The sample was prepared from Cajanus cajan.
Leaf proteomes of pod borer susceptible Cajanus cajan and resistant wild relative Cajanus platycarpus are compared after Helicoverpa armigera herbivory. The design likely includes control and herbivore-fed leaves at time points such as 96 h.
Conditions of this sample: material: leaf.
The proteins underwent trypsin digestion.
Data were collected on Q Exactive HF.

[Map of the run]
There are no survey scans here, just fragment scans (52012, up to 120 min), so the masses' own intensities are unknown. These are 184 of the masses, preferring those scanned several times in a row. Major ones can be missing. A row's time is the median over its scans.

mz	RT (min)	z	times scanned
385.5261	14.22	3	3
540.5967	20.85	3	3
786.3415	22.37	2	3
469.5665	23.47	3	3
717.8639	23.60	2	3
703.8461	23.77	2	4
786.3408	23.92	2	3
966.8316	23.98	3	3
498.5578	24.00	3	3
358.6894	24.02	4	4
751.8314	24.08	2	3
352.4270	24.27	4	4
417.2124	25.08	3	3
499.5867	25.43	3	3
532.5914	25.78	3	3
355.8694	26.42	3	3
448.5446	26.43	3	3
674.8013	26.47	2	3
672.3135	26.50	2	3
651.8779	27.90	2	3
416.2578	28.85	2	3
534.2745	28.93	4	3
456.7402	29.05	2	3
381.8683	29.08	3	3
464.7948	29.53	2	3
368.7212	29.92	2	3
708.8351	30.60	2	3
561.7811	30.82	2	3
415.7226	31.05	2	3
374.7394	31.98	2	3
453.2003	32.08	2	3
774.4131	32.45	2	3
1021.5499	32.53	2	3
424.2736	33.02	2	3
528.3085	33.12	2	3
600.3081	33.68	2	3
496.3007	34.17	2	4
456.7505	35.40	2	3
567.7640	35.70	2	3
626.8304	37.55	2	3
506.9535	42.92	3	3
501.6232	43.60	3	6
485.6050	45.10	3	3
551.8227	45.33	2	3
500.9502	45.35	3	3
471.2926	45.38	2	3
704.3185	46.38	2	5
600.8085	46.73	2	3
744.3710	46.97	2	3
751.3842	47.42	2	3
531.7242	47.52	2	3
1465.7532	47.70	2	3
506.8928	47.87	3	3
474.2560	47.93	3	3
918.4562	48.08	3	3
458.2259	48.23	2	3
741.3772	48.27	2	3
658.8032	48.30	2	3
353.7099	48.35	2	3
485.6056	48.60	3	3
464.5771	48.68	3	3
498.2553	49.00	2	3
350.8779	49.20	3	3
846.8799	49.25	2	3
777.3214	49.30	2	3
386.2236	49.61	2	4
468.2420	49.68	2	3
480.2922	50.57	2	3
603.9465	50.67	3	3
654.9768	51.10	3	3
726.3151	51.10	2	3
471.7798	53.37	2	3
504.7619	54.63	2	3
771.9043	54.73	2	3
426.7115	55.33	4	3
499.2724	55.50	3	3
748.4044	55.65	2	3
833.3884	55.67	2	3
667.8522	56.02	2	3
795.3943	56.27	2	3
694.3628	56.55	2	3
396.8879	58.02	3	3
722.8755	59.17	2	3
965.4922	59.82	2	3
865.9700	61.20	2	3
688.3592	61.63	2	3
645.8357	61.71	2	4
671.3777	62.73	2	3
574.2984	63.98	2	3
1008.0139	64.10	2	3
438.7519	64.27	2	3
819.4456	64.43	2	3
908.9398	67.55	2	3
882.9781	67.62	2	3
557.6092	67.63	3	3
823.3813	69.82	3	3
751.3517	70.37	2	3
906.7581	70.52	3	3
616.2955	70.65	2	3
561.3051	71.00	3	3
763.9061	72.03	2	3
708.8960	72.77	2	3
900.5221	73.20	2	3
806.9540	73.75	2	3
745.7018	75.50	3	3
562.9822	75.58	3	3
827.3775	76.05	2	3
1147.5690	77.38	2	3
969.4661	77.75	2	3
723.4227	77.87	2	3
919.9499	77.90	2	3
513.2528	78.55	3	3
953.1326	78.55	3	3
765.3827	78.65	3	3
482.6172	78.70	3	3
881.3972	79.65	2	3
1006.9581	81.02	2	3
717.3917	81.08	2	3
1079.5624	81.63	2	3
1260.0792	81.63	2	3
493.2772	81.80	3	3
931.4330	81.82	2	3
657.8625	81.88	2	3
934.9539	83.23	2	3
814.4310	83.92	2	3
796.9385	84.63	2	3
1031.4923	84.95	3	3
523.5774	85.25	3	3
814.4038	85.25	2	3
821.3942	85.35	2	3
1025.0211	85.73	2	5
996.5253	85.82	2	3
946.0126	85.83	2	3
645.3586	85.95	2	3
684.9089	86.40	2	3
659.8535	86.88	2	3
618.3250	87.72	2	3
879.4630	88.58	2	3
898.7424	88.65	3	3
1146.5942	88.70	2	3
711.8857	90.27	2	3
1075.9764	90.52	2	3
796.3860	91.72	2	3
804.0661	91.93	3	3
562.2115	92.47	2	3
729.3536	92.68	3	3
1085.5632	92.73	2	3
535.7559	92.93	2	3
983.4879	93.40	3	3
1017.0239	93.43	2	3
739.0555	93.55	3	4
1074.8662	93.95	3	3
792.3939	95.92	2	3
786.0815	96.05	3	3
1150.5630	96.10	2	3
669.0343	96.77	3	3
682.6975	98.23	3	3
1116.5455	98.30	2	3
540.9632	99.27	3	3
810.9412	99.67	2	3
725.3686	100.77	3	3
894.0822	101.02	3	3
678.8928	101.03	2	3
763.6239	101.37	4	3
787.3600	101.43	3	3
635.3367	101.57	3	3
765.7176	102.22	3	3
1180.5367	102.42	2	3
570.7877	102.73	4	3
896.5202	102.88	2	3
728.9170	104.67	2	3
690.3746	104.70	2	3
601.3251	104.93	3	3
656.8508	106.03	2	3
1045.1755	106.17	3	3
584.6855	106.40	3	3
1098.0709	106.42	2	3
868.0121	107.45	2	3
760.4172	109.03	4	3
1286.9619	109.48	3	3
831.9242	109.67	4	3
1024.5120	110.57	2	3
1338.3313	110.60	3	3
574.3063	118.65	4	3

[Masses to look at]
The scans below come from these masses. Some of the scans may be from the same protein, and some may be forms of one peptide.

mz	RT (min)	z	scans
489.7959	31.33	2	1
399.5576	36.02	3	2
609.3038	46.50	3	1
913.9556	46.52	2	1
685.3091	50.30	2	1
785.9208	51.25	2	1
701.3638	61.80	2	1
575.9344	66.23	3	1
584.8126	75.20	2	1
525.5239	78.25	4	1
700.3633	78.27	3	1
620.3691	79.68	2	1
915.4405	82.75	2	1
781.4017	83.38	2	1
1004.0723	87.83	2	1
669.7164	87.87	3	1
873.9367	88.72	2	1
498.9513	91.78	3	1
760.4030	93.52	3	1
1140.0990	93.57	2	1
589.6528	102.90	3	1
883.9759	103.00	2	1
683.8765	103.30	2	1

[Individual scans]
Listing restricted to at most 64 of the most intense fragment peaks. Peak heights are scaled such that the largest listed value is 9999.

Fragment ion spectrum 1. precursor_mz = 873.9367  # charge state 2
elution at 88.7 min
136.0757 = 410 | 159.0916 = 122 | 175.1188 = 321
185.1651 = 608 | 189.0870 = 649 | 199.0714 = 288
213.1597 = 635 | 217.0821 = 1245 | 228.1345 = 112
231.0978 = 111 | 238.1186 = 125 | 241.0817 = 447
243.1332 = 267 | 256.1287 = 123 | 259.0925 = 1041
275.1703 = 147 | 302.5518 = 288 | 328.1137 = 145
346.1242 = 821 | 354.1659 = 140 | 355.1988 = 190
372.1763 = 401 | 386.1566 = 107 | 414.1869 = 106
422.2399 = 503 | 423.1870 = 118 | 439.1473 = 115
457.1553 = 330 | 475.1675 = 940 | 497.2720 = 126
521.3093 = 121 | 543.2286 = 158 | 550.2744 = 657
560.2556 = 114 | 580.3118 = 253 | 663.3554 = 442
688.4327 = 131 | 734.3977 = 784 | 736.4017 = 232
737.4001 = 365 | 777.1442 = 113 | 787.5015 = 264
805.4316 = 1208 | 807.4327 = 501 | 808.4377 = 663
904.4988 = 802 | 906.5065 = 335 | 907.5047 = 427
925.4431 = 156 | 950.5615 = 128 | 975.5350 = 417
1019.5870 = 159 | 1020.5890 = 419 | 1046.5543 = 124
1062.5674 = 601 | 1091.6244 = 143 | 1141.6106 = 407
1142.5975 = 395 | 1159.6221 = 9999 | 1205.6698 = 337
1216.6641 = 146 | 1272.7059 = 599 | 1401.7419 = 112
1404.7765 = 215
Fragment assignments:
mz,ion
175.1188,y1
550.2744,y5
663.3554,y6
734.3977,y7
805.4316,y8
904.4988,y9
975.5350,y10
1062.5674,y11
1159.6221,y12
580.3118,y12^2+
1272.7059,y13
1401.7419,y14
217.0821,b2
346.1242,b3
475.1675,b4
1141.6106,y12-H2O
1142.5975,y12-NH3
199.0714,b2-H2O
328.1137,b3-H2O
457.1553,b4-H2O
189.0870,a2
228.1345,LGG internal
231.0978,EE-CO internal
238.1186,PSA-H2O internal
241.0817,EE-H2O internal
243.1332,EL internal
256.1287,PSA internal
259.0925,EE internal
354.1659,EEL-H2O internal
355.1988,PSAV internal
372.1763,EEL internal
497.2720,PSAVAA internal
Candidate: SEEELPSAVAALGGFNR, 0.99
Source protein: phosphoribosylaminoimidazole carboxylase (KK1_007170, A0A151U5B8)
Apparently also in the isolation window: VIEAGANALVAGSAVFGAK, 2+, precursor 872.98. Ions: b2 213.1597, y3 275.1703, y4 422.2399, y5 521.3093, y8 736.4017, y9 807.4327, y10 906.5065, y11 1019.5870

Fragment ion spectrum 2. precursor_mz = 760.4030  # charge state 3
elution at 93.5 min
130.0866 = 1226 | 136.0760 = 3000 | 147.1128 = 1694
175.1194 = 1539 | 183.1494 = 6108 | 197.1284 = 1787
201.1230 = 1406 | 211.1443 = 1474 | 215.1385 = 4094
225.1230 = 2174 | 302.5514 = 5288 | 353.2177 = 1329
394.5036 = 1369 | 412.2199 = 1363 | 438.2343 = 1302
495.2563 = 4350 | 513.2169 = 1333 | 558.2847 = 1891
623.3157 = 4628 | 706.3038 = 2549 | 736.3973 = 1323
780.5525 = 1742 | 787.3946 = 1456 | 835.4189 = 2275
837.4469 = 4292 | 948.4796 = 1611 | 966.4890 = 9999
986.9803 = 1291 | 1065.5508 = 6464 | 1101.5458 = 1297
Fragment assignments:
mz,ion
147.1128,y1
438.2343,y4
495.2563,y5
623.3157,y6
736.3973,y7
837.4469,y8
966.4890,y9
1065.5508,y10
558.2847,b5
787.3946,b8
1101.5458,b12
130.0866,y1-NH3
948.4796,y9-H2O
412.2199,b4-H2O
197.1284,TI-H2O internal
201.1230,TV internal
215.1385,TI internal
Candidate: QTTVQATGVASGLVETIQGSGFK, 0.99
Source protein: Uncharacterized protein (KK1_044480, A0A151QW77)

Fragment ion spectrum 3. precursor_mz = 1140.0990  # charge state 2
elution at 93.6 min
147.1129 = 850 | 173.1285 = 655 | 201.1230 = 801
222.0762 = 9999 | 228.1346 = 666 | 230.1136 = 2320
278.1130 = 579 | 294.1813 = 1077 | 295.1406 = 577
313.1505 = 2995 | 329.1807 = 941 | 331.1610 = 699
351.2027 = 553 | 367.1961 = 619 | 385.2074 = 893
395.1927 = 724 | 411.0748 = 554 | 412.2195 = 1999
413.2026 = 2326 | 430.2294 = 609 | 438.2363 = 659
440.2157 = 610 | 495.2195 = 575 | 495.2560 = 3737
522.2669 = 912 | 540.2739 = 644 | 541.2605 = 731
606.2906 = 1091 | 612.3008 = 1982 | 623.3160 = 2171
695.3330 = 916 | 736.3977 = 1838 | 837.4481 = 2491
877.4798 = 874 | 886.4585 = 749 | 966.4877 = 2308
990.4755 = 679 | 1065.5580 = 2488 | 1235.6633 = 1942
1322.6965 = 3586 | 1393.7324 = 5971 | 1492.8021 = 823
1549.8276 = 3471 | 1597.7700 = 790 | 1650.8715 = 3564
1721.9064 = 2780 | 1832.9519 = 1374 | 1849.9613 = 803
The same neutral mass as scan 2, at another charge and at about the same time. Shared peaks include that scan's y1, y4, y5, y6, y7, y8, y9 and y10.
Fragment assignments:
mz,ion
147.1129,y1
294.1813,y2
351.2027,y3
438.2363,y4
495.2560,y5
623.3160,y6
736.3977,y7
837.4481,y8
966.4877,y9
1065.5580,y10
1235.6633,y12
1322.6965,y13
1393.7324,y14
1492.8021,y15
1549.8276,y16
1650.8715,y17
1721.9064,y18
1849.9613,y19
230.1136,b2
331.1610,b3
430.2294,b4
886.4585,b9
606.2906,y6-NH3
1832.9519,y19-NH3
313.1505,b3-H2O
412.2195,b4-H2O
413.2026,b4-NH3
540.2739,b5-H2O
541.2605,b5-NH3
612.3008,b6-NH3
173.1285,TV-CO internal
201.1230,TV internal
228.1346,VQ internal
329.1807,TVQ internal
Candidate: QTTVQATGVASGLVETIQGSGFK, 0.99
Source protein: Uncharacterized protein (KK1_044480, A0A151QW77)

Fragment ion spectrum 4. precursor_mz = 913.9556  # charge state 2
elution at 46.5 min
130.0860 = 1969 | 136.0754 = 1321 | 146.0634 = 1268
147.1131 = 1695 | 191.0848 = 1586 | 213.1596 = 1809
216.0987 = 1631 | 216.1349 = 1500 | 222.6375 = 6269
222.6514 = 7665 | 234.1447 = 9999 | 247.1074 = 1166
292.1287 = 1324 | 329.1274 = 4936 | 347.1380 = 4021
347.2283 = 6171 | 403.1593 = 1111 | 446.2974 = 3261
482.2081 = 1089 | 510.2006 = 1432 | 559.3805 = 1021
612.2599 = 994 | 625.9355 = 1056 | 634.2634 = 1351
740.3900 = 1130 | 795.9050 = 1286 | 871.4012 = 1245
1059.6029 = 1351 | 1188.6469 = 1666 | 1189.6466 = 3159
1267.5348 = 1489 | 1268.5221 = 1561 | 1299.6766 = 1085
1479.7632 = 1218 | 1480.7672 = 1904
Fragment assignments:
mz,ion
147.1131,y1
234.1447,y2
347.2283,y3
446.2974,y4
559.3805,y5
1059.6029,y9
1188.6469,y10
1479.7632,y12
740.3900,y12^2+
347.1380,b3
510.2006,b4
1267.5348,b10
634.2634,b10^2+
130.0860,y1-NH3
216.1349,y2-H2O
1299.6766,y11-NH3
795.9050,y13-NH3^2+
329.1274,b3-H2O
191.0848,a2
482.2081,a4
213.1596,IV internal
216.0987,SQ internal
292.1287,QY internal
136.0754,Y immonium
1189.6466,y10 isotope
1480.7672,y12 isotope
Candidate: MSQYQEDQKEIVLSK at M+1, 0.99
Source protein: phosphoribosylaminoimidazole carboxylase (KK1_007170, A0A151U5B8)

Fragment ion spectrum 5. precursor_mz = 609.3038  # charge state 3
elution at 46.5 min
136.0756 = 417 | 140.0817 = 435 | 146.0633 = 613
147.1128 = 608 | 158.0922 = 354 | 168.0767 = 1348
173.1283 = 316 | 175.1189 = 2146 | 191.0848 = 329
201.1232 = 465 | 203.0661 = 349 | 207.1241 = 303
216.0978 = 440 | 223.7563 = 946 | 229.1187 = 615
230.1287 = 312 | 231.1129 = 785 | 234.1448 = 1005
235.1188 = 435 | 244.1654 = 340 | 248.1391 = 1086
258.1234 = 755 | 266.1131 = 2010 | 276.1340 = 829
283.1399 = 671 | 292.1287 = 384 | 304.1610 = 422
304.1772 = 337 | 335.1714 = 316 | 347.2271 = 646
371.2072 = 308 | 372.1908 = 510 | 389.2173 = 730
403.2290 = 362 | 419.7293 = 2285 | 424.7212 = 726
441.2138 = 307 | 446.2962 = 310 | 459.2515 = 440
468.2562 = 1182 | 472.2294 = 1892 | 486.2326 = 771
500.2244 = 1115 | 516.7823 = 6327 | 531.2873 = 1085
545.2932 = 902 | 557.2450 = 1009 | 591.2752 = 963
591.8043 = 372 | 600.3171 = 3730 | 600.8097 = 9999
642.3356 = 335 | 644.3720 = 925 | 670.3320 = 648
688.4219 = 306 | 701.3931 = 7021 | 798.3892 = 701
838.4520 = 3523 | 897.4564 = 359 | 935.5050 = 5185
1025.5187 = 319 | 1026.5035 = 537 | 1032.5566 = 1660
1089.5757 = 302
Fragment assignments:
mz,ion
147.1128,y1
234.1448,y2
347.2271,y3
446.2962,y4
688.4219,y6
191.0848,a2
136.0756,Y immonium
Candidate: MSQYQEDQKEIVLSK, 0.50
Source protein: phosphoribosylaminoimidazole carboxylase (KK1_007170, A0A151U5B8), if the peptide is right

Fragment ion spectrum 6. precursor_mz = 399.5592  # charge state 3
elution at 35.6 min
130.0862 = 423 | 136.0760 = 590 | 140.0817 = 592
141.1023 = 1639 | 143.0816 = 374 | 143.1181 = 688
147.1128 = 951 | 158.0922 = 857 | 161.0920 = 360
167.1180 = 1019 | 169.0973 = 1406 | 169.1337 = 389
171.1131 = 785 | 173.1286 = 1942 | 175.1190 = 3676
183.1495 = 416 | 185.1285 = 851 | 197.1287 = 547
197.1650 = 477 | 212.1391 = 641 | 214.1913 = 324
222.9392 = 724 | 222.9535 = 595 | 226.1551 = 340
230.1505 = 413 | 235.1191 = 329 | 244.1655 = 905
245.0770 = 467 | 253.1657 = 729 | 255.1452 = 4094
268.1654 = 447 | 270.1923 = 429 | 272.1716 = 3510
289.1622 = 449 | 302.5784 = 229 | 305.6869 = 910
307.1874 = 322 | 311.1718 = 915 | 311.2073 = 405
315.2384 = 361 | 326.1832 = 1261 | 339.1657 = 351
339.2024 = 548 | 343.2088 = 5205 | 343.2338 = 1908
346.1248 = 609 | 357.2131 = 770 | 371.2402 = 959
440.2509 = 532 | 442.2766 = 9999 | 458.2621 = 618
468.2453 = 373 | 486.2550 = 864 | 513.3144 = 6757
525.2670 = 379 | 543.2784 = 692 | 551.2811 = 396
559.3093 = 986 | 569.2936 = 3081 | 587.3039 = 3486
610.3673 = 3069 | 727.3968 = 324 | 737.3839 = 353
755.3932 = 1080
Fragment assignments: none
Candidate: unassigned

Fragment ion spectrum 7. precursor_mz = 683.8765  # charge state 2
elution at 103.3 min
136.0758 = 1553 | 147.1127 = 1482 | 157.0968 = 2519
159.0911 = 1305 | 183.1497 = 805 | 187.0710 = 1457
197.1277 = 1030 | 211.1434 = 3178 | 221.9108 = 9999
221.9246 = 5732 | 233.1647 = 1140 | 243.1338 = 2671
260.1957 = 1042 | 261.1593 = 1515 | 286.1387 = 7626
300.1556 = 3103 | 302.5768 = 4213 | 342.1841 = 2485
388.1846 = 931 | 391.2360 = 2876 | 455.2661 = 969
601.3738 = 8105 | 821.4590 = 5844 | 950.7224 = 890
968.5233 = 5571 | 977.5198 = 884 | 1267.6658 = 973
Fragment assignments:
mz,ion
147.1127,y1
260.1957,y2
391.2360,y3
601.3738,y5
821.4590,y7
968.5233,y8
1267.6658,y11
157.0968,b2
286.1387,b3
183.1497,PL-CO internal
187.0710,GE internal
211.1434,PL internal
233.1647,LF-CO internal
243.1338,EL internal
261.1593,LF internal
300.1556,GEL internal
342.1841,PLM internal
455.2661,PLML internal
136.0758,Y immonium
Candidate: VGELFGYPLMLK, 0.99
Source protein: phosphoribosylaminoimidazole carboxylase (KK1_007170, A0A151U5B8)

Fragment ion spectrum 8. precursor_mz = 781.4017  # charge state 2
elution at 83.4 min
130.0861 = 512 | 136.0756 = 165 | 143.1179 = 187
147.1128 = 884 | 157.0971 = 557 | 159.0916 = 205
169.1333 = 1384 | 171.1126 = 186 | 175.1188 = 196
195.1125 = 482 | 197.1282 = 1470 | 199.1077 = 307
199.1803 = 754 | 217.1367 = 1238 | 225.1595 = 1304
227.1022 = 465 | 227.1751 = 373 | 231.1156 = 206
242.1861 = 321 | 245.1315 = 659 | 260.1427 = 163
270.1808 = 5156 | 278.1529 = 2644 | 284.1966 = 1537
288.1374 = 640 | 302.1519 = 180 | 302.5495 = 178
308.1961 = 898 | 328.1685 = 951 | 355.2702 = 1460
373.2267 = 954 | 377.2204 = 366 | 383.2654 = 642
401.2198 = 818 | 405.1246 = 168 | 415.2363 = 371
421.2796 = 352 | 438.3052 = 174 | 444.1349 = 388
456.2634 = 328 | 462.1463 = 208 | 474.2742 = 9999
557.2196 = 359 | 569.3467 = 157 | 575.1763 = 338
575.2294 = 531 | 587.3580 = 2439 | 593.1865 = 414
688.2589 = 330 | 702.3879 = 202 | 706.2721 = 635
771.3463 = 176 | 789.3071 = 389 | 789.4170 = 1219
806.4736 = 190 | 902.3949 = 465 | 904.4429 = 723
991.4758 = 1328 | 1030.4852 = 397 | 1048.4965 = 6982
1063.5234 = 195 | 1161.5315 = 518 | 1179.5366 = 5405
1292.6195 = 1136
Fragment assignments:
mz,ion
147.1128,y1
278.1529,y2
377.2204,y3
474.2742,y4
587.3580,y5
702.3879,y6
789.4170,y7
904.4429,y8
991.4758,y9
1048.4965,y10
1179.5366,y11
1292.6195,y12
157.0971,b2
270.1808,b3
383.2654,b4
130.0861,y1-NH3
260.1427,y2-H2O
456.2634,y4-H2O
1030.4852,y10-H2O
1161.5315,y11-H2O
242.1861,a3
355.2702,a4
143.1179,GI-CO internal
169.1333,PV-CO internal
171.1126,GI internal
197.1282,PV internal
199.1803,II-CO internal
217.1367,IM-CO internal
227.1751,II internal
231.1156,VM internal
245.1315,IM internal
284.1966,GII internal
302.1519,IMG internal
328.1685,PVM internal
405.1246,SDSD internal
415.2363,GIIM internal
Candidate: VGIIMGSDSDLPVMK, 0.99
Source protein: phosphoribosylaminoimidazole carboxylase (KK1_007170, A0A151U5B8)

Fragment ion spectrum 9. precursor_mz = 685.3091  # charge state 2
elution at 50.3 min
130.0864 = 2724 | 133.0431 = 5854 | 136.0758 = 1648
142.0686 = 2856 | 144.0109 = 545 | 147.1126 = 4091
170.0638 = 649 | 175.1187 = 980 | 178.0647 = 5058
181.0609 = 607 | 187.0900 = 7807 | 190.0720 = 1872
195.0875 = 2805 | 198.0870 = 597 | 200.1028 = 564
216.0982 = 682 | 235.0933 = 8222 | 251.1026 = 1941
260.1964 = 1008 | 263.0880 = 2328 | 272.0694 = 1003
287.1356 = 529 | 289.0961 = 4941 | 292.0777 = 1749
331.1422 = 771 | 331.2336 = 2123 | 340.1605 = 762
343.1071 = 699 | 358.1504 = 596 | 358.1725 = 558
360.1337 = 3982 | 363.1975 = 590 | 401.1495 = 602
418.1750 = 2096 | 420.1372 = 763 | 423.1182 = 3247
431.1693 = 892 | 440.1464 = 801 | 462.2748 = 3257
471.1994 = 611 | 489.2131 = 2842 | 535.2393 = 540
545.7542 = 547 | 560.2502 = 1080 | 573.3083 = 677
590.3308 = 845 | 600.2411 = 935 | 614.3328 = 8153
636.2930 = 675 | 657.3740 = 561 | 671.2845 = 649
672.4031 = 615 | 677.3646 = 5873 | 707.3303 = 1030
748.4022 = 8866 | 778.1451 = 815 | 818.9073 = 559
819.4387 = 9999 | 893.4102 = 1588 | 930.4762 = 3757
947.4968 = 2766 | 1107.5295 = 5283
Fragment assignments:
mz,ion
147.1126,y1
260.1964,y2
331.2336,y3
462.2748,y4
590.3308,y5
677.3646,y6
748.4022,y7
819.4387,y8
947.4968,y9
1107.5295,y10
263.0880,b2
423.1182,b3
130.0864,y1-NH3
573.3083,y5-NH3
930.4762,y9-NH3
545.7542,y10-NH3^2+
235.0933,a2
198.0870,SQ-H2O internal
200.1028,QA internal
216.0982,SQ internal
287.1356,ASQ internal
289.0961,C(+57.02)Q internal
292.0777,MC(+57.02) internal
331.1422,QMA internal
358.1725,QAAS internal
360.1337,C(+57.02)QA internal
418.1750,ASQM internal
420.1372,MC(+57.02)Q internal
431.1693,C(+57.02)QAA internal
133.0431,C(cam) immonium
Candidate: MMC(+57.02)QAASQMAIK, 0.99
Source protein: phosphoribosylaminoimidazole carboxylase (KK1_007170, A0A151U5B8)

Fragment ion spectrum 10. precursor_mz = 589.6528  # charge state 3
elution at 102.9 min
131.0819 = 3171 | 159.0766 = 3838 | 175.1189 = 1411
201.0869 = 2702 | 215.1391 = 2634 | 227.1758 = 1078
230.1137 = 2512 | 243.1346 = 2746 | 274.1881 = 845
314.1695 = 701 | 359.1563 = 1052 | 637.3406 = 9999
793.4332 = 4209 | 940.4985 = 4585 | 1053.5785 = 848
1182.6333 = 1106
Fragment assignments:
mz,ion
175.1189,y1
274.1881,y2
637.3406,y5
793.4332,y7
940.4985,y8
1053.5785,y9
1182.6333,y10
159.0766,b2
230.1137,b3
359.1563,b4
131.0819,a2
201.0869,AE internal
215.1391,EI-CO internal
227.1758,IL internal
243.1346,EI internal
314.1695,AEI internal
Candidate: SAAEILELFGVPHEVR, 0.99
Source protein: phosphoribosylaminoimidazole carboxylase (KK1_007170, A0A151U5B8)

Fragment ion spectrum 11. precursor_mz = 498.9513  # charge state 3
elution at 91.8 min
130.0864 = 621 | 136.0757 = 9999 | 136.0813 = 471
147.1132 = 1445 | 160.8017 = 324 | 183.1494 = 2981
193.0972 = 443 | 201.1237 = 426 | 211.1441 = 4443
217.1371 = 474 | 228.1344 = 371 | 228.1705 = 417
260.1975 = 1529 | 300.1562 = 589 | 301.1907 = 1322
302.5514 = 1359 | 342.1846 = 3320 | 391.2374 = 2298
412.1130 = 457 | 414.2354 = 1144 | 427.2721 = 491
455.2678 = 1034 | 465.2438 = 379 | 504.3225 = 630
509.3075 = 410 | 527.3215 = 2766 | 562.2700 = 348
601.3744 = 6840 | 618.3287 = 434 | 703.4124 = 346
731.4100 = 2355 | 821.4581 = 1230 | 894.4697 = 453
Against scan 7, this peptide measures about 128.09 Da heavier. Shared peaks include that scan's y1, y2, y3, y5 and y7. Shifted by that mass: scan 7's b3 to 414.2354 (b4 here).
Fragment assignments:
mz,ion
147.1132,y1
260.1975,y2
391.2374,y3
504.3225,y4
601.3744,y5
301.1907,y5^2+
821.4581,y7
228.1705,b2
414.2354,b4
527.3215,b5
731.4100,b7
894.4697,b8
618.3287,b11^2+
130.0864,y1-NH3
211.1441,b2-NH3
509.3075,b5-H2O
703.4124,a7
300.1562,GEL internal
342.1846,PLM internal
455.2678,PLML internal
136.0757,Y immonium
Candidate: KVGELFGYPLMLK, 0.99
Source protein: phosphoribosylaminoimidazole carboxylase (KK1_007170, A0A151U5B8)

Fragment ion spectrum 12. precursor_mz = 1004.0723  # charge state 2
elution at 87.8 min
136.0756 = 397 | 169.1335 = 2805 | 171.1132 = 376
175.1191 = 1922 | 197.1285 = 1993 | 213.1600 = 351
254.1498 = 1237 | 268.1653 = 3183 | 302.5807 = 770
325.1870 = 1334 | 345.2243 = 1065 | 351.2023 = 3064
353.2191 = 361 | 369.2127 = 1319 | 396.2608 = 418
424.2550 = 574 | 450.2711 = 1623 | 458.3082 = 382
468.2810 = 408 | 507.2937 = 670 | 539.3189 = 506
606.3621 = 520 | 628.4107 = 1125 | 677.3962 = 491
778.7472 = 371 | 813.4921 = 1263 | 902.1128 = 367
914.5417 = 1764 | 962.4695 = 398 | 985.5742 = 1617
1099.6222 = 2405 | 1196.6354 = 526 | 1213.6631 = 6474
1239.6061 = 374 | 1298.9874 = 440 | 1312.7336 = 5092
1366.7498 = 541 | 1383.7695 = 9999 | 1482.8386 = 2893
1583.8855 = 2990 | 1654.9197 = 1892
Fragment assignments:
mz,ion
175.1191,y1
345.2243,y3
458.3082,y4
628.4107,y6
813.4921,y8
914.5417,y9
985.5742,y10
1099.6222,y11
1213.6631,y12
1312.7336,y13
1383.7695,y14
1482.8386,y15
1583.8855,y16
1654.9197,y17
254.1498,b3
353.2191,b4
424.2550,b5
1196.6354,y12-NH3
1366.7498,y14-NH3
507.2937,b6-H2O
606.3621,b7-H2O
677.3962,b8-H2O
396.2608,a5
169.1335,VP-CO internal
171.1132,VA internal
197.1285,VP internal
268.1653,PVA internal
369.2127,PVAT internal
468.2810,PVATV internal
539.3189,PVATVA internal
Candidate: GVPVATVAVNNATNAGLLAVR, 0.99
Source protein: phosphoribosylaminoimidazole carboxylase (KK1_007170, A0A151U5B8)

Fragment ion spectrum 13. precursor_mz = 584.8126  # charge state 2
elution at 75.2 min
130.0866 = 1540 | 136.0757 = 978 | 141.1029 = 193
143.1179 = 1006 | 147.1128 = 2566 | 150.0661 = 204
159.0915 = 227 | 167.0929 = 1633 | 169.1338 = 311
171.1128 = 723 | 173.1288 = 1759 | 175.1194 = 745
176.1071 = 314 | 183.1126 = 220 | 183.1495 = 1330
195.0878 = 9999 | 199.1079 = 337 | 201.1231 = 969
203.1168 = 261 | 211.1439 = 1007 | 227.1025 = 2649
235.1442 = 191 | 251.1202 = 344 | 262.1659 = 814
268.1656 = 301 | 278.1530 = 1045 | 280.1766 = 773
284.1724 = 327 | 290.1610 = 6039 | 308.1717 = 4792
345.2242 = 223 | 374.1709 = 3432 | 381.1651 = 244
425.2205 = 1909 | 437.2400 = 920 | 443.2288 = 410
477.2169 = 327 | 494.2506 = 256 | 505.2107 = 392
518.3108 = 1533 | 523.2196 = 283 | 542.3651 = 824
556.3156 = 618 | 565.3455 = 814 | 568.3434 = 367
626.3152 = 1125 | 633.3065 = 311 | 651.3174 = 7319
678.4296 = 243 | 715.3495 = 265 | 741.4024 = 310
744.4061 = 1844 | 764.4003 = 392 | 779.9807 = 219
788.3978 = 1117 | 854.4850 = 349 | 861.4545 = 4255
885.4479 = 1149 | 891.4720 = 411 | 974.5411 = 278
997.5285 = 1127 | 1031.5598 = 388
Fragment assignments:
mz,ion
147.1128,y1
278.1530,y2
425.2205,y3
651.3174,y5
764.4003,y6
861.4545,y7
974.5411,y8
1031.5598,y9
195.0878,b2
308.1717,b3
518.3108,b5
744.4061,b7
891.4720,b8
130.0866,y1-NH3
633.3065,y5-H2O
290.1610,b3-H2O
167.0929,a2
280.1766,a3
143.1179,GI-CO internal
171.1128,GI internal
183.1495,IP-CO internal
199.1079,PE-CO internal
211.1439,IP internal
227.1025,PE internal
268.1656,GIP internal
374.1709,PEF internal
437.2400,PLPE internal
505.2107,PEFM internal
715.3495,PLPEFM internal
Candidate: HGIPLPEFMK, 0.99
Source protein: phosphoribosylaminoimidazole carboxylase (KK1_007170, A0A151U5B8)

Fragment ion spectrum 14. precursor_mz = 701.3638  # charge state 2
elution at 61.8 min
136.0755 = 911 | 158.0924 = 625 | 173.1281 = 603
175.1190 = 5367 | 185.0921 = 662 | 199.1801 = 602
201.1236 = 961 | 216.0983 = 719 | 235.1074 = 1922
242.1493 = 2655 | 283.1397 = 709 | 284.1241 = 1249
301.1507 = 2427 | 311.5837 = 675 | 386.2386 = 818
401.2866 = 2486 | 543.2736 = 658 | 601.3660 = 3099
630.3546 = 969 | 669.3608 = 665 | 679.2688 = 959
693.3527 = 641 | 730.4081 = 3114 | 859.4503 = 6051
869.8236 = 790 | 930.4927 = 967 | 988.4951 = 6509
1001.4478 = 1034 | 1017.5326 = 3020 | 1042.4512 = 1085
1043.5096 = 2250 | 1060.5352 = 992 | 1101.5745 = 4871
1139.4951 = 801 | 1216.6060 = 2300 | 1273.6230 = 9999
Fragment assignments:
mz,ion
175.1190,y1
401.2866,y3
601.3660,y5
730.4081,y6
859.4503,y7
988.4951,y8
1101.5745,y9
1216.6060,y10
1273.6230,y11
301.1507,b3
543.2736,b5
1001.4478,b9
158.0924,y1-NH3
283.1397,b3-H2O
284.1241,b3-NH3
Candidate: KGDLEEEAELLR, 0.99
Source protein: Protein FAM63A (KK1_013562, A0A151TJL9)

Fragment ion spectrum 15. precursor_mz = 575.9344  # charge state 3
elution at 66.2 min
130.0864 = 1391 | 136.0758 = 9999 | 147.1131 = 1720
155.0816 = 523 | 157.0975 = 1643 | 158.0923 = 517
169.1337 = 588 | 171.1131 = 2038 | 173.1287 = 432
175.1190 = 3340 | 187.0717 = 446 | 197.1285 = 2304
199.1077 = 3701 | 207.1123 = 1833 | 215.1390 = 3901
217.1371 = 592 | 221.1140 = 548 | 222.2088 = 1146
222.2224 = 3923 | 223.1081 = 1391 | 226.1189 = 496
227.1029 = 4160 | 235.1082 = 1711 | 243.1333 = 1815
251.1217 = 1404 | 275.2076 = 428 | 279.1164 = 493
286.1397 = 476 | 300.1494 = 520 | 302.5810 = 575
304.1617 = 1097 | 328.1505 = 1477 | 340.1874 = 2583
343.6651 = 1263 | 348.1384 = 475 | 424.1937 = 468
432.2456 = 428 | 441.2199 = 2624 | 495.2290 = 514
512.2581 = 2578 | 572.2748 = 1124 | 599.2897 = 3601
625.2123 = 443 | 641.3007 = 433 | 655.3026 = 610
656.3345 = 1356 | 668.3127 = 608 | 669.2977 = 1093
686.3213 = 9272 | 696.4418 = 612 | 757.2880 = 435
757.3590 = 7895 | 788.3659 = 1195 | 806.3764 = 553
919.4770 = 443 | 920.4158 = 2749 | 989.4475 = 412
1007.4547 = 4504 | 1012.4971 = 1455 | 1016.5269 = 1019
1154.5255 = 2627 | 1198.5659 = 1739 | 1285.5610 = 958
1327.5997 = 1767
Fragment assignments:
mz,ion
175.1190,y1
304.1617,y2
441.2199,y3
221.1140,y3^2+
512.2581,y4
599.2897,y5
300.1494,y5^2+
686.3213,y6
343.6651,y6^2+
757.3590,y7
920.4158,y8
1007.4547,y9
1154.5255,y10
199.1077,b2
328.1505,b3
572.2748,b5
806.3764,b7
158.0923,y1-NH3
424.1937,y3-NH3
495.2290,y4-NH3
668.3127,y6-H2O
669.2977,y6-NH3
989.4475,y9-H2O
788.3659,b7-H2O
171.1131,a2
207.1123,FS-CO internal
215.1390,EL-CO internal
227.1029,PE internal
235.1082,FS internal
243.1333,EL internal
251.1217,MF-CO internal
279.1164,MF internal
340.1874,PEL internal
136.0758,Y immonium
Candidate: TPELMFSYASSAHER, 0.99
Source protein: phosphoribosylaminoimidazole carboxylase (KK1_007170, A0A151U5B8)

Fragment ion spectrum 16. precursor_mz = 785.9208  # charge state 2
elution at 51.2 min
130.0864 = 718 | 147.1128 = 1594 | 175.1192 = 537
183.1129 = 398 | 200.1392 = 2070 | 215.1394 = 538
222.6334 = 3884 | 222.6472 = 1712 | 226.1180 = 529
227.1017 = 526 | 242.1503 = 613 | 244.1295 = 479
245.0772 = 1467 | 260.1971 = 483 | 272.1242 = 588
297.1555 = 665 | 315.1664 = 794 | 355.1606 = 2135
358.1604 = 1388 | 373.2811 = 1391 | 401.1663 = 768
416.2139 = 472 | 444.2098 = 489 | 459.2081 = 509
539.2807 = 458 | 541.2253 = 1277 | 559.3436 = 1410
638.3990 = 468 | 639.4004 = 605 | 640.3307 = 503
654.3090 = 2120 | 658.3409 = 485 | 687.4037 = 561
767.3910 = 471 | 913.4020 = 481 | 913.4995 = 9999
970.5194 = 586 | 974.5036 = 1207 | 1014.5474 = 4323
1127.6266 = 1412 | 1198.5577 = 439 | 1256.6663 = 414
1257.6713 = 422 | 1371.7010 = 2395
Fragment assignments:
mz,ion
147.1128,y1
260.1971,y2
373.2811,y3
559.3436,y5
687.4037,y6
913.4995,y8
1014.5474,y9
1127.6266,y10
1256.6663,y11
1371.7010,y12
200.1392,b2
315.1664,b3
444.2098,b4
658.3409,b6
1198.5577,b11
130.0864,y1-NH3
183.1129,b2-NH3
297.1555,b3-H2O
539.2807,b5-H2O
640.3307,b6-H2O
416.2139,a4
215.1394,LT internal
227.1017,PE internal
244.1295,KD internal
245.0772,DE internal
355.1606,PEQ internal
358.1604,DEL internal
459.2081,DELT internal
541.2253,PEQGE internal
654.3090,PEQGEL internal
1257.6713,y11 isotope
Candidate: AKDELTPEQGELIK, 0.99
Source protein: Protein FAM63A (KK1_013562, A0A151TJL9)

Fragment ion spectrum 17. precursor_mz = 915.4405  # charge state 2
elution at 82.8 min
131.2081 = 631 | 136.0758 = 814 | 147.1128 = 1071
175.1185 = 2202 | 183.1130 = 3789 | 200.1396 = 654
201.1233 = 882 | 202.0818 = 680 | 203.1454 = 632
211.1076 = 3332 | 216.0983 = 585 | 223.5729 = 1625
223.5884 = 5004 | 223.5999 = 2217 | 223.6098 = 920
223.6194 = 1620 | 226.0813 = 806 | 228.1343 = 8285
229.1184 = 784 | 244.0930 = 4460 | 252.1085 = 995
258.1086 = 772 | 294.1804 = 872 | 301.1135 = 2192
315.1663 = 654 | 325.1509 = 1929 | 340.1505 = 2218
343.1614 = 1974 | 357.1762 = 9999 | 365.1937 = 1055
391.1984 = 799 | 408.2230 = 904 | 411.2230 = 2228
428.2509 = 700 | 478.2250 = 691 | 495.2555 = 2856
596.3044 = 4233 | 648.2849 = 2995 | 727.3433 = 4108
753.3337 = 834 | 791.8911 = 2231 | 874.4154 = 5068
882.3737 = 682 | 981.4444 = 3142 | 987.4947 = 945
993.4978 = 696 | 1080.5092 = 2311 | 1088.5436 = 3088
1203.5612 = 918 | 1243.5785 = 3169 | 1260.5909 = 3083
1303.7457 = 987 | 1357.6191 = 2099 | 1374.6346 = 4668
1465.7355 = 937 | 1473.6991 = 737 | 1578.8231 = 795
Fragment assignments:
mz,ion
147.1128,y1
294.1804,y2
408.2230,y3
495.2555,y4
596.3044,y5
727.3433,y6
874.4154,y7
987.4947,y8
1088.5436,y9
1203.5612,y10
1260.5909,y11
1374.6346,y12
1473.6991,y13
228.1343,b2
357.1762,b3
391.1984,y3-NH3
478.2250,y4-NH3
1357.6191,y12-NH3
211.1076,b2-NH3
340.1505,b3-NH3
200.1396,a2
201.1233,EV-CO internal
202.0818,SN internal
216.0983,NE-CO internal
226.0813,NE-H2O internal
229.1184,EV internal
244.0930,NE internal
325.1509,NEV-H2O internal
343.1614,NEV internal
Candidate: LNEVNGDTLFMTSNFK, 0.99
Source protein: Protein FAM63A (KK1_013562, A0A151TJL9)

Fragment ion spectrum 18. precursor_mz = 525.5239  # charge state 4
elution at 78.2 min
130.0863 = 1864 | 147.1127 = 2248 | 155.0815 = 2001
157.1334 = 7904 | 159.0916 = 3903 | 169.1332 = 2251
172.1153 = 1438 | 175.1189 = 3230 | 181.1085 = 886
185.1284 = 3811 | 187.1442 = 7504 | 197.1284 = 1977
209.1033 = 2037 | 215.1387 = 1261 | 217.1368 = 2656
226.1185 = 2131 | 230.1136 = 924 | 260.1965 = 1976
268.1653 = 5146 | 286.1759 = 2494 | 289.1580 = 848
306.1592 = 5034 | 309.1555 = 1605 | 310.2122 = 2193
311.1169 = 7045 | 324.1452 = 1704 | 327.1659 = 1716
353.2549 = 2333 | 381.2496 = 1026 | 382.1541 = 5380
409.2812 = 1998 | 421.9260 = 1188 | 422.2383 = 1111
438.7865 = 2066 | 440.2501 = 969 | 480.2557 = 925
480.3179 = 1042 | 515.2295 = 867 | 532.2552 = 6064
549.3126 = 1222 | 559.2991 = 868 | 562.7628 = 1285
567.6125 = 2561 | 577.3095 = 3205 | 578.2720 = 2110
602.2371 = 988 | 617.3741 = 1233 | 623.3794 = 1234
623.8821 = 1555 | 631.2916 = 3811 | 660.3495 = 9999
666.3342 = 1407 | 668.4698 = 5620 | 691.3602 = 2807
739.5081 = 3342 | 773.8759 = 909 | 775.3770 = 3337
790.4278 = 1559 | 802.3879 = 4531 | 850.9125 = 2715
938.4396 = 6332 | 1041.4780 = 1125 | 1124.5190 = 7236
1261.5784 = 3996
Fragment assignments:
mz,ion
175.1189,y1
306.1592,y2
532.2552,y4
660.3495,y5
775.3770,y6
938.4396,y7
1124.5190,y8
562.7628,y8^2+
1261.5784,y9
631.2916,y9^2+
773.8759,y12^2+
802.3879,y13^2+
850.9125,y14^2+
567.6125,y14^3+
185.1284,b2
286.1759,b3
515.2295,y4-NH3
268.1653,b3-H2O
381.2496,b4-H2O
157.1334,a2
155.0815,PG internal
187.1442,LT-CO internal
197.1284,LT-H2O internal
215.1387,LT internal
226.1185,PGA internal
230.1136,GAT internal
324.1452,HW internal
327.1659,PGAT internal
440.2501,PGATI internal
577.3095,PGATIH internal
602.2371,HWYD internal
159.0916,W immonium
Candidate: ALTIPGATIHWYDKPEMR, 0.99
Source protein: phosphoribosylaminoimidazole carboxylase (KK1_007170, A0A151U5B8)

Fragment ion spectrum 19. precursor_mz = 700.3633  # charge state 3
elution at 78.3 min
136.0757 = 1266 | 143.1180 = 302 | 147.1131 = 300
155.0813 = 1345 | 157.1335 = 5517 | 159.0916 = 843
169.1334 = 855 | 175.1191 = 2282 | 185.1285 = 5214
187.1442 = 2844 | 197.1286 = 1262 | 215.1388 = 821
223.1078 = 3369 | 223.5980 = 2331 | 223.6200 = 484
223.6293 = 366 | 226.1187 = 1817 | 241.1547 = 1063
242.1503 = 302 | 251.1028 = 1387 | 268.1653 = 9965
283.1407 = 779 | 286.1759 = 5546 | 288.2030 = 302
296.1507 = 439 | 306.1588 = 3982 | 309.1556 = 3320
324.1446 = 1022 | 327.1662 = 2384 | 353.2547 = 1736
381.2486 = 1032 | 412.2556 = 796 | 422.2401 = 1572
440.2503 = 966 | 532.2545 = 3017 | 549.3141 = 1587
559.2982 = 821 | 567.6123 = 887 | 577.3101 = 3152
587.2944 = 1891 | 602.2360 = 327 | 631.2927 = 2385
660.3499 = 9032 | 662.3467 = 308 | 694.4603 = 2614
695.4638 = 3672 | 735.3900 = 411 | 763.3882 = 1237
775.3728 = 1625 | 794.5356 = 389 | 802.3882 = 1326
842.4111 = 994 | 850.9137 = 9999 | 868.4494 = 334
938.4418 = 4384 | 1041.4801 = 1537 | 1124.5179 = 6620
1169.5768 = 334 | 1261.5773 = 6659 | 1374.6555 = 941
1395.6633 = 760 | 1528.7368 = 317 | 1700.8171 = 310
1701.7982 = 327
The same neutral mass as scan 18, at another charge and at about the same time. Shared peaks include that scan's y5, y6, y7, y8, y9, y9^2+, y13^2+ and y14^2+.
Fragment assignments:
mz,ion
175.1191,y1
306.1588,y2
532.2545,y4
660.3499,y5
775.3728,y6
938.4418,y7
1124.5179,y8
1261.5773,y9
631.2927,y9^2+
1374.6555,y10
802.3882,y13^2+
1700.8171,y14
850.9137,y14^2+
185.1285,b2
286.1759,b3
1528.7368,y12-H2O
268.1653,b3-H2O
381.2486,b4-H2O
157.1335,a2
155.0813,PG internal
187.1442,LT-CO internal
197.1286,LT-H2O internal
215.1388,LT internal
226.1187,PGA internal
296.1507,HW-CO internal
324.1446,HW internal
327.1662,PGAT internal
440.2503,PGATI internal
577.3101,PGATIH internal
602.2360,HWYD internal
136.0757,Y immonium
159.0916,W immonium
Candidate: ALTIPGATIHWYDKPEMR, 0.99
Source protein: phosphoribosylaminoimidazole carboxylase (KK1_007170, A0A151U5B8)

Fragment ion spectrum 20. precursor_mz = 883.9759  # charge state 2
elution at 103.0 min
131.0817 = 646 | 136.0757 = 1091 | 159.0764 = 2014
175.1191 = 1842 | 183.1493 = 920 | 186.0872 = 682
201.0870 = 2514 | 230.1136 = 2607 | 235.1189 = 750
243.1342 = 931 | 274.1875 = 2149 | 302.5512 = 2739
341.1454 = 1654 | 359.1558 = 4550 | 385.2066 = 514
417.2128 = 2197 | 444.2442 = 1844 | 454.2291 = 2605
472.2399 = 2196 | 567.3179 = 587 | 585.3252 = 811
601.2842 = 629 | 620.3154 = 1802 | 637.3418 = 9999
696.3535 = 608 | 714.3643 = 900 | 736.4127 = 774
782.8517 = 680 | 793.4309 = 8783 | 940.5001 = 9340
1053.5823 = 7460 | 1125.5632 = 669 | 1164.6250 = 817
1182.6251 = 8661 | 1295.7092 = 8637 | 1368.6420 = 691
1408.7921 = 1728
The same neutral mass as scan 10, in a different charge state and at about the same time. Recurring here: scan 10's b4, y1, y2, y5, y7, y8, y9 and y10.
Fragment assignments:
mz,ion
175.1191,y1
274.1875,y2
637.3418,y5
736.4127,y6
793.4309,y7
940.5001,y8
1053.5823,y9
1182.6251,y10
1295.7092,y11
1408.7921,y12
159.0764,b2
230.1136,b3
359.1558,b4
472.2399,b5
585.3252,b6
714.3643,b7
620.3154,y5-NH3
1164.6250,y10-H2O
341.1454,b4-H2O
454.2291,b5-H2O
567.3179,b6-H2O
696.3535,b7-H2O
131.0817,a2
444.2442,a5
201.0870,AE internal
235.1189,PH internal
243.1342,EI internal
385.2066,AAEI internal
Candidate: SAAEILELFGVPHEVR, 0.99
Source protein: phosphoribosylaminoimidazole carboxylase (KK1_007170, A0A151U5B8)

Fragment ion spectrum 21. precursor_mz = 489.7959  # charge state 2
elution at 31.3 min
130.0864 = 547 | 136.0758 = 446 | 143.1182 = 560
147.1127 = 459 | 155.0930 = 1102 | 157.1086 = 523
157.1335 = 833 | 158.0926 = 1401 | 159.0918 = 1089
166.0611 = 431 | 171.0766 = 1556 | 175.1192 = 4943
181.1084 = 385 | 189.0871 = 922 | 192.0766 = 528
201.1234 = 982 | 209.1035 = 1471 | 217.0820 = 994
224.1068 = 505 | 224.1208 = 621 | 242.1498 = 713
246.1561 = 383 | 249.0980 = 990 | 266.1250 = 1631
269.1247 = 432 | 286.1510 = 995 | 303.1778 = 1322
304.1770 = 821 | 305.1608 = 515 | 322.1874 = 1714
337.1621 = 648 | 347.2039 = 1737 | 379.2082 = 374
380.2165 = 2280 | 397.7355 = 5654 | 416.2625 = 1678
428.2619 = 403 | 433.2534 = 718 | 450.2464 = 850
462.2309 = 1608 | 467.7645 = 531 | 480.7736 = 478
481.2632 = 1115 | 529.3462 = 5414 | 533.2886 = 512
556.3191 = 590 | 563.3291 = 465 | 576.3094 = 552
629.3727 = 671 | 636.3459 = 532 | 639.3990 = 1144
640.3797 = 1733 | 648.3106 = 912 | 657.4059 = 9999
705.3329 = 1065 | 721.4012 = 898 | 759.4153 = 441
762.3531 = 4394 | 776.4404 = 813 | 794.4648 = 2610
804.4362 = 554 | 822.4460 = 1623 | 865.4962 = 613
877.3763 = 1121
Fragment assignments:
mz,ion
175.1192,y1
303.1778,y2
416.2625,y3
529.3462,y4
657.4059,y5
794.4648,y6
397.7355,y6^2+
865.4962,y7
433.2534,y7^2+
322.1874,b3
450.2464,b4
563.3291,b5
157.1086,y1-H2O
158.0926,y1-NH3
286.1510,y2-NH3
640.3797,y5-NH3
304.1770,b3-H2O
157.1335,a2
181.1084,AH-CO internal
209.1035,AH internal
242.1498,QL internal
266.1250,HQ internal
337.1621,AHQ internal
379.2082,HQL internal
Candidate: LAHQLIQR, 0.99
Source protein: phosphoribosylaminoimidazole carboxylase (KK1_007170, A0A151U5B8)

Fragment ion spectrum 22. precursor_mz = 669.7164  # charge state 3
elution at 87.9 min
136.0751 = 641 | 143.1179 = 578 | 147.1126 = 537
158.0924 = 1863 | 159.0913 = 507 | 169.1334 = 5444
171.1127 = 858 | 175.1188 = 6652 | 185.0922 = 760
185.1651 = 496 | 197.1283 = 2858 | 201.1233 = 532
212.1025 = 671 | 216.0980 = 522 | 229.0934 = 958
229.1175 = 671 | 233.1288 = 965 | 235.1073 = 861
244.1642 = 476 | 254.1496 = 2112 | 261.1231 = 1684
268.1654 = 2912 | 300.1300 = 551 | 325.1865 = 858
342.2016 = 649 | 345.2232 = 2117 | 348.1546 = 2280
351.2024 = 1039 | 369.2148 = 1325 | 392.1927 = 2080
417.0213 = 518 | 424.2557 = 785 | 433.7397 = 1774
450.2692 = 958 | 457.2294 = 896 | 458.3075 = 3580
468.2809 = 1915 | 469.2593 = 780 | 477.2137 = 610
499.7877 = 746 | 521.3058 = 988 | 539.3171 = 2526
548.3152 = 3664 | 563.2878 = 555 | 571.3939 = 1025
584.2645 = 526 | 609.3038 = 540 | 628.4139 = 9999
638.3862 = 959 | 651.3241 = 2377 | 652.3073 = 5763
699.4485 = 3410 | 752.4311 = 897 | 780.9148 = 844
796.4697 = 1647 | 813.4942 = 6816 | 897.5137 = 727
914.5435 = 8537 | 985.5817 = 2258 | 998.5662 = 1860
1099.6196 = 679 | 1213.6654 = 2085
Same neutral mass as scan 12, in a different charge state and at about the same time. The peaks in common include that scan's y3, y4, y6, y8, y9, y10, y11 and y12.
Fragment assignments:
mz,ion
175.1188,y1
345.2232,y3
458.3075,y4
571.3939,y5
628.4139,y6
699.4485,y7
813.4942,y8
914.5435,y9
985.5817,y10
1099.6196,y11
1213.6654,y12
254.1496,b3
424.2557,b5
158.0924,y1-NH3
796.4697,y8-NH3
897.5137,y9-NH3
143.1179,VA-CO internal
169.1334,VP-CO internal
171.1127,VA internal
197.1283,VP internal
201.1233,TV internal
216.0980,TN internal
229.0934,NN internal
268.1654,PVA internal
300.1300,NNA internal
369.2148,PVAT internal
468.2809,PVATV internal
539.3171,PVATVA internal
Candidate: GVPVATVAVNNATNAGLLAVR, 0.99
Source protein: phosphoribosylaminoimidazole carboxylase (KK1_007170, A0A151U5B8)

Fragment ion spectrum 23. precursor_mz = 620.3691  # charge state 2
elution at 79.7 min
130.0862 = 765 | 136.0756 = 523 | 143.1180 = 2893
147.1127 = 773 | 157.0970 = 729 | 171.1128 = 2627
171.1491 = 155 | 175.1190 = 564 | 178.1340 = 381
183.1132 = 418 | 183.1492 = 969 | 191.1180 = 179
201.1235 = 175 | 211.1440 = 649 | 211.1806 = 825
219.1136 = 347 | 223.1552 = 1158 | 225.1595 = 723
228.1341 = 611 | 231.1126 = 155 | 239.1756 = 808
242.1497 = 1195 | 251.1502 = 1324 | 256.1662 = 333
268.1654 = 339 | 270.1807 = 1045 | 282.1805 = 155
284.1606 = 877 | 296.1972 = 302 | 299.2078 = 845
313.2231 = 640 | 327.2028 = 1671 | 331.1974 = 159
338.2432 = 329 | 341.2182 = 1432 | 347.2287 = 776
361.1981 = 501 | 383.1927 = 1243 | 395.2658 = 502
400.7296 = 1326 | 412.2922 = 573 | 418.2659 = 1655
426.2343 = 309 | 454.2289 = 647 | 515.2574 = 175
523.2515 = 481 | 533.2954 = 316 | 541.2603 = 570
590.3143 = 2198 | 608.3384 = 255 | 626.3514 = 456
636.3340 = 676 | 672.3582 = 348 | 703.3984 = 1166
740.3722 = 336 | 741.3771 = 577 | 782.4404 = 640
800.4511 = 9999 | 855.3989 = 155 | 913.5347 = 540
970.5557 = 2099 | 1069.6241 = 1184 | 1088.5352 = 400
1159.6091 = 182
Fragment assignments:
mz,ion
147.1127,y1
347.2287,y3
418.2659,y4
533.2954,y5
590.3143,y6
703.3984,y7
800.4511,y8
400.7296,y8^2+
913.5347,y9
970.5557,y10
1069.6241,y11
171.1128,b2
270.1807,b3
327.2028,b4
130.0862,y1-NH3
782.4404,y8-H2O
143.1180,a2
299.2078,a4
157.0970,VG internal
183.1132,SL-H2O internal
183.1492,LP-CO internal
201.1235,SL internal
211.1440,LP internal
256.1662,VVG internal
268.1654,GLP internal
383.1927,PLGD internal
454.2289,PLGDA internal
541.2603,PLGDAS internal
Candidate: AVVGLPLGDASLK, 0.99
Source protein: phosphoribosylaminoimidazole carboxylase (KK1_007170, A0A151U5B8)

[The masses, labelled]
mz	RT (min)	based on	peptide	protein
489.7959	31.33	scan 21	LAHQLIQR	phosphoribosylaminoimidazole carboxylase (A0A151U5B8)
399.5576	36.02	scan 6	unassigned	-
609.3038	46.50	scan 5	MSQYQEDQKEIVLSK (uncertain)	phosphoribosylaminoimidazole carboxylase (A0A151U5B8), if the peptide is right
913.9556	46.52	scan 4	MSQYQEDQKEIVLSK at M+1	phosphoribosylaminoimidazole carboxylase (A0A151U5B8)
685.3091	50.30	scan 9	MMC(+57.02)QAASQMAIK	phosphoribosylaminoimidazole carboxylase (A0A151U5B8)
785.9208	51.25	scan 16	AKDELTPEQGELIK	Protein FAM63A (A0A151TJL9)
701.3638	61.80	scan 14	KGDLEEEAELLR	Protein FAM63A (A0A151TJL9)
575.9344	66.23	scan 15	TPELMFSYASSAHER	phosphoribosylaminoimidazole carboxylase (A0A151U5B8)
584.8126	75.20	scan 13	HGIPLPEFMK	phosphoribosylaminoimidazole carboxylase (A0A151U5B8)
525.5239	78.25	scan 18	ALTIPGATIHWYDKPEMR	phosphoribosylaminoimidazole carboxylase (A0A151U5B8)
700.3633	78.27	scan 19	ALTIPGATIHWYDKPEMR	phosphoribosylaminoimidazole carboxylase (A0A151U5B8)
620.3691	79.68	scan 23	AVVGLPLGDASLK	phosphoribosylaminoimidazole carboxylase (A0A151U5B8)
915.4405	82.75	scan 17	LNEVNGDTLFMTSNFK	Protein FAM63A (A0A151TJL9)
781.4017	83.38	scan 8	VGIIMGSDSDLPVMK	phosphoribosylaminoimidazole carboxylase (A0A151U5B8)
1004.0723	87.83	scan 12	GVPVATVAVNNATNAGLLAVR	phosphoribosylaminoimidazole carboxylase (A0A151U5B8)
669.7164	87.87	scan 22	GVPVATVAVNNATNAGLLAVR	phosphoribosylaminoimidazole carboxylase (A0A151U5B8)
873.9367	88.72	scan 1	SEEELPSAVAALGGFNR	phosphoribosylaminoimidazole carboxylase (A0A151U5B8)
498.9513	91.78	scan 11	KVGELFGYPLMLK	phosphoribosylaminoimidazole carboxylase (A0A151U5B8)
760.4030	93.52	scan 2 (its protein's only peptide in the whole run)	QTTVQATGVASGLVETIQGSGFK	Uncharacterized protein (A0A151QW77) (rests on one peptide)
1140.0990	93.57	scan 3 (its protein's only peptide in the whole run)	QTTVQATGVASGLVETIQGSGFK	Uncharacterized protein (A0A151QW77) (rests on one peptide)
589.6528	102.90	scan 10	SAAEILELFGVPHEVR	phosphoribosylaminoimidazole carboxylase (A0A151U5B8)
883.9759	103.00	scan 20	SAAEILELFGVPHEVR	phosphoribosylaminoimidazole carboxylase (A0A151U5B8)
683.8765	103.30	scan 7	VGELFGYPLMLK	phosphoribosylaminoimidazole carboxylase (A0A151U5B8)

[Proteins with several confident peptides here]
- Scans 1, 4, 7, 8, 9, 10, 11, 12, 13, 15, 18, 19, 20, 21, 22 and 23: 13 peptides of phosphoribosylaminoimidazole carboxylase (KK1_007170, A0A151U5B8). These scans cover residues 92-103, 188-197, 206-218, 234-250, 387-399, 420-445, 486-516, 523-537, 583-603 and 616-630 of its 646 residues. Scan 5 may belong here too.
- Scans 14, 16 and 17: 3 peptides of Protein FAM63A (KK1_013562, A0A151TJL9). These scans cover residues 246-257, 501-514 and 580-595 of its 704 residues.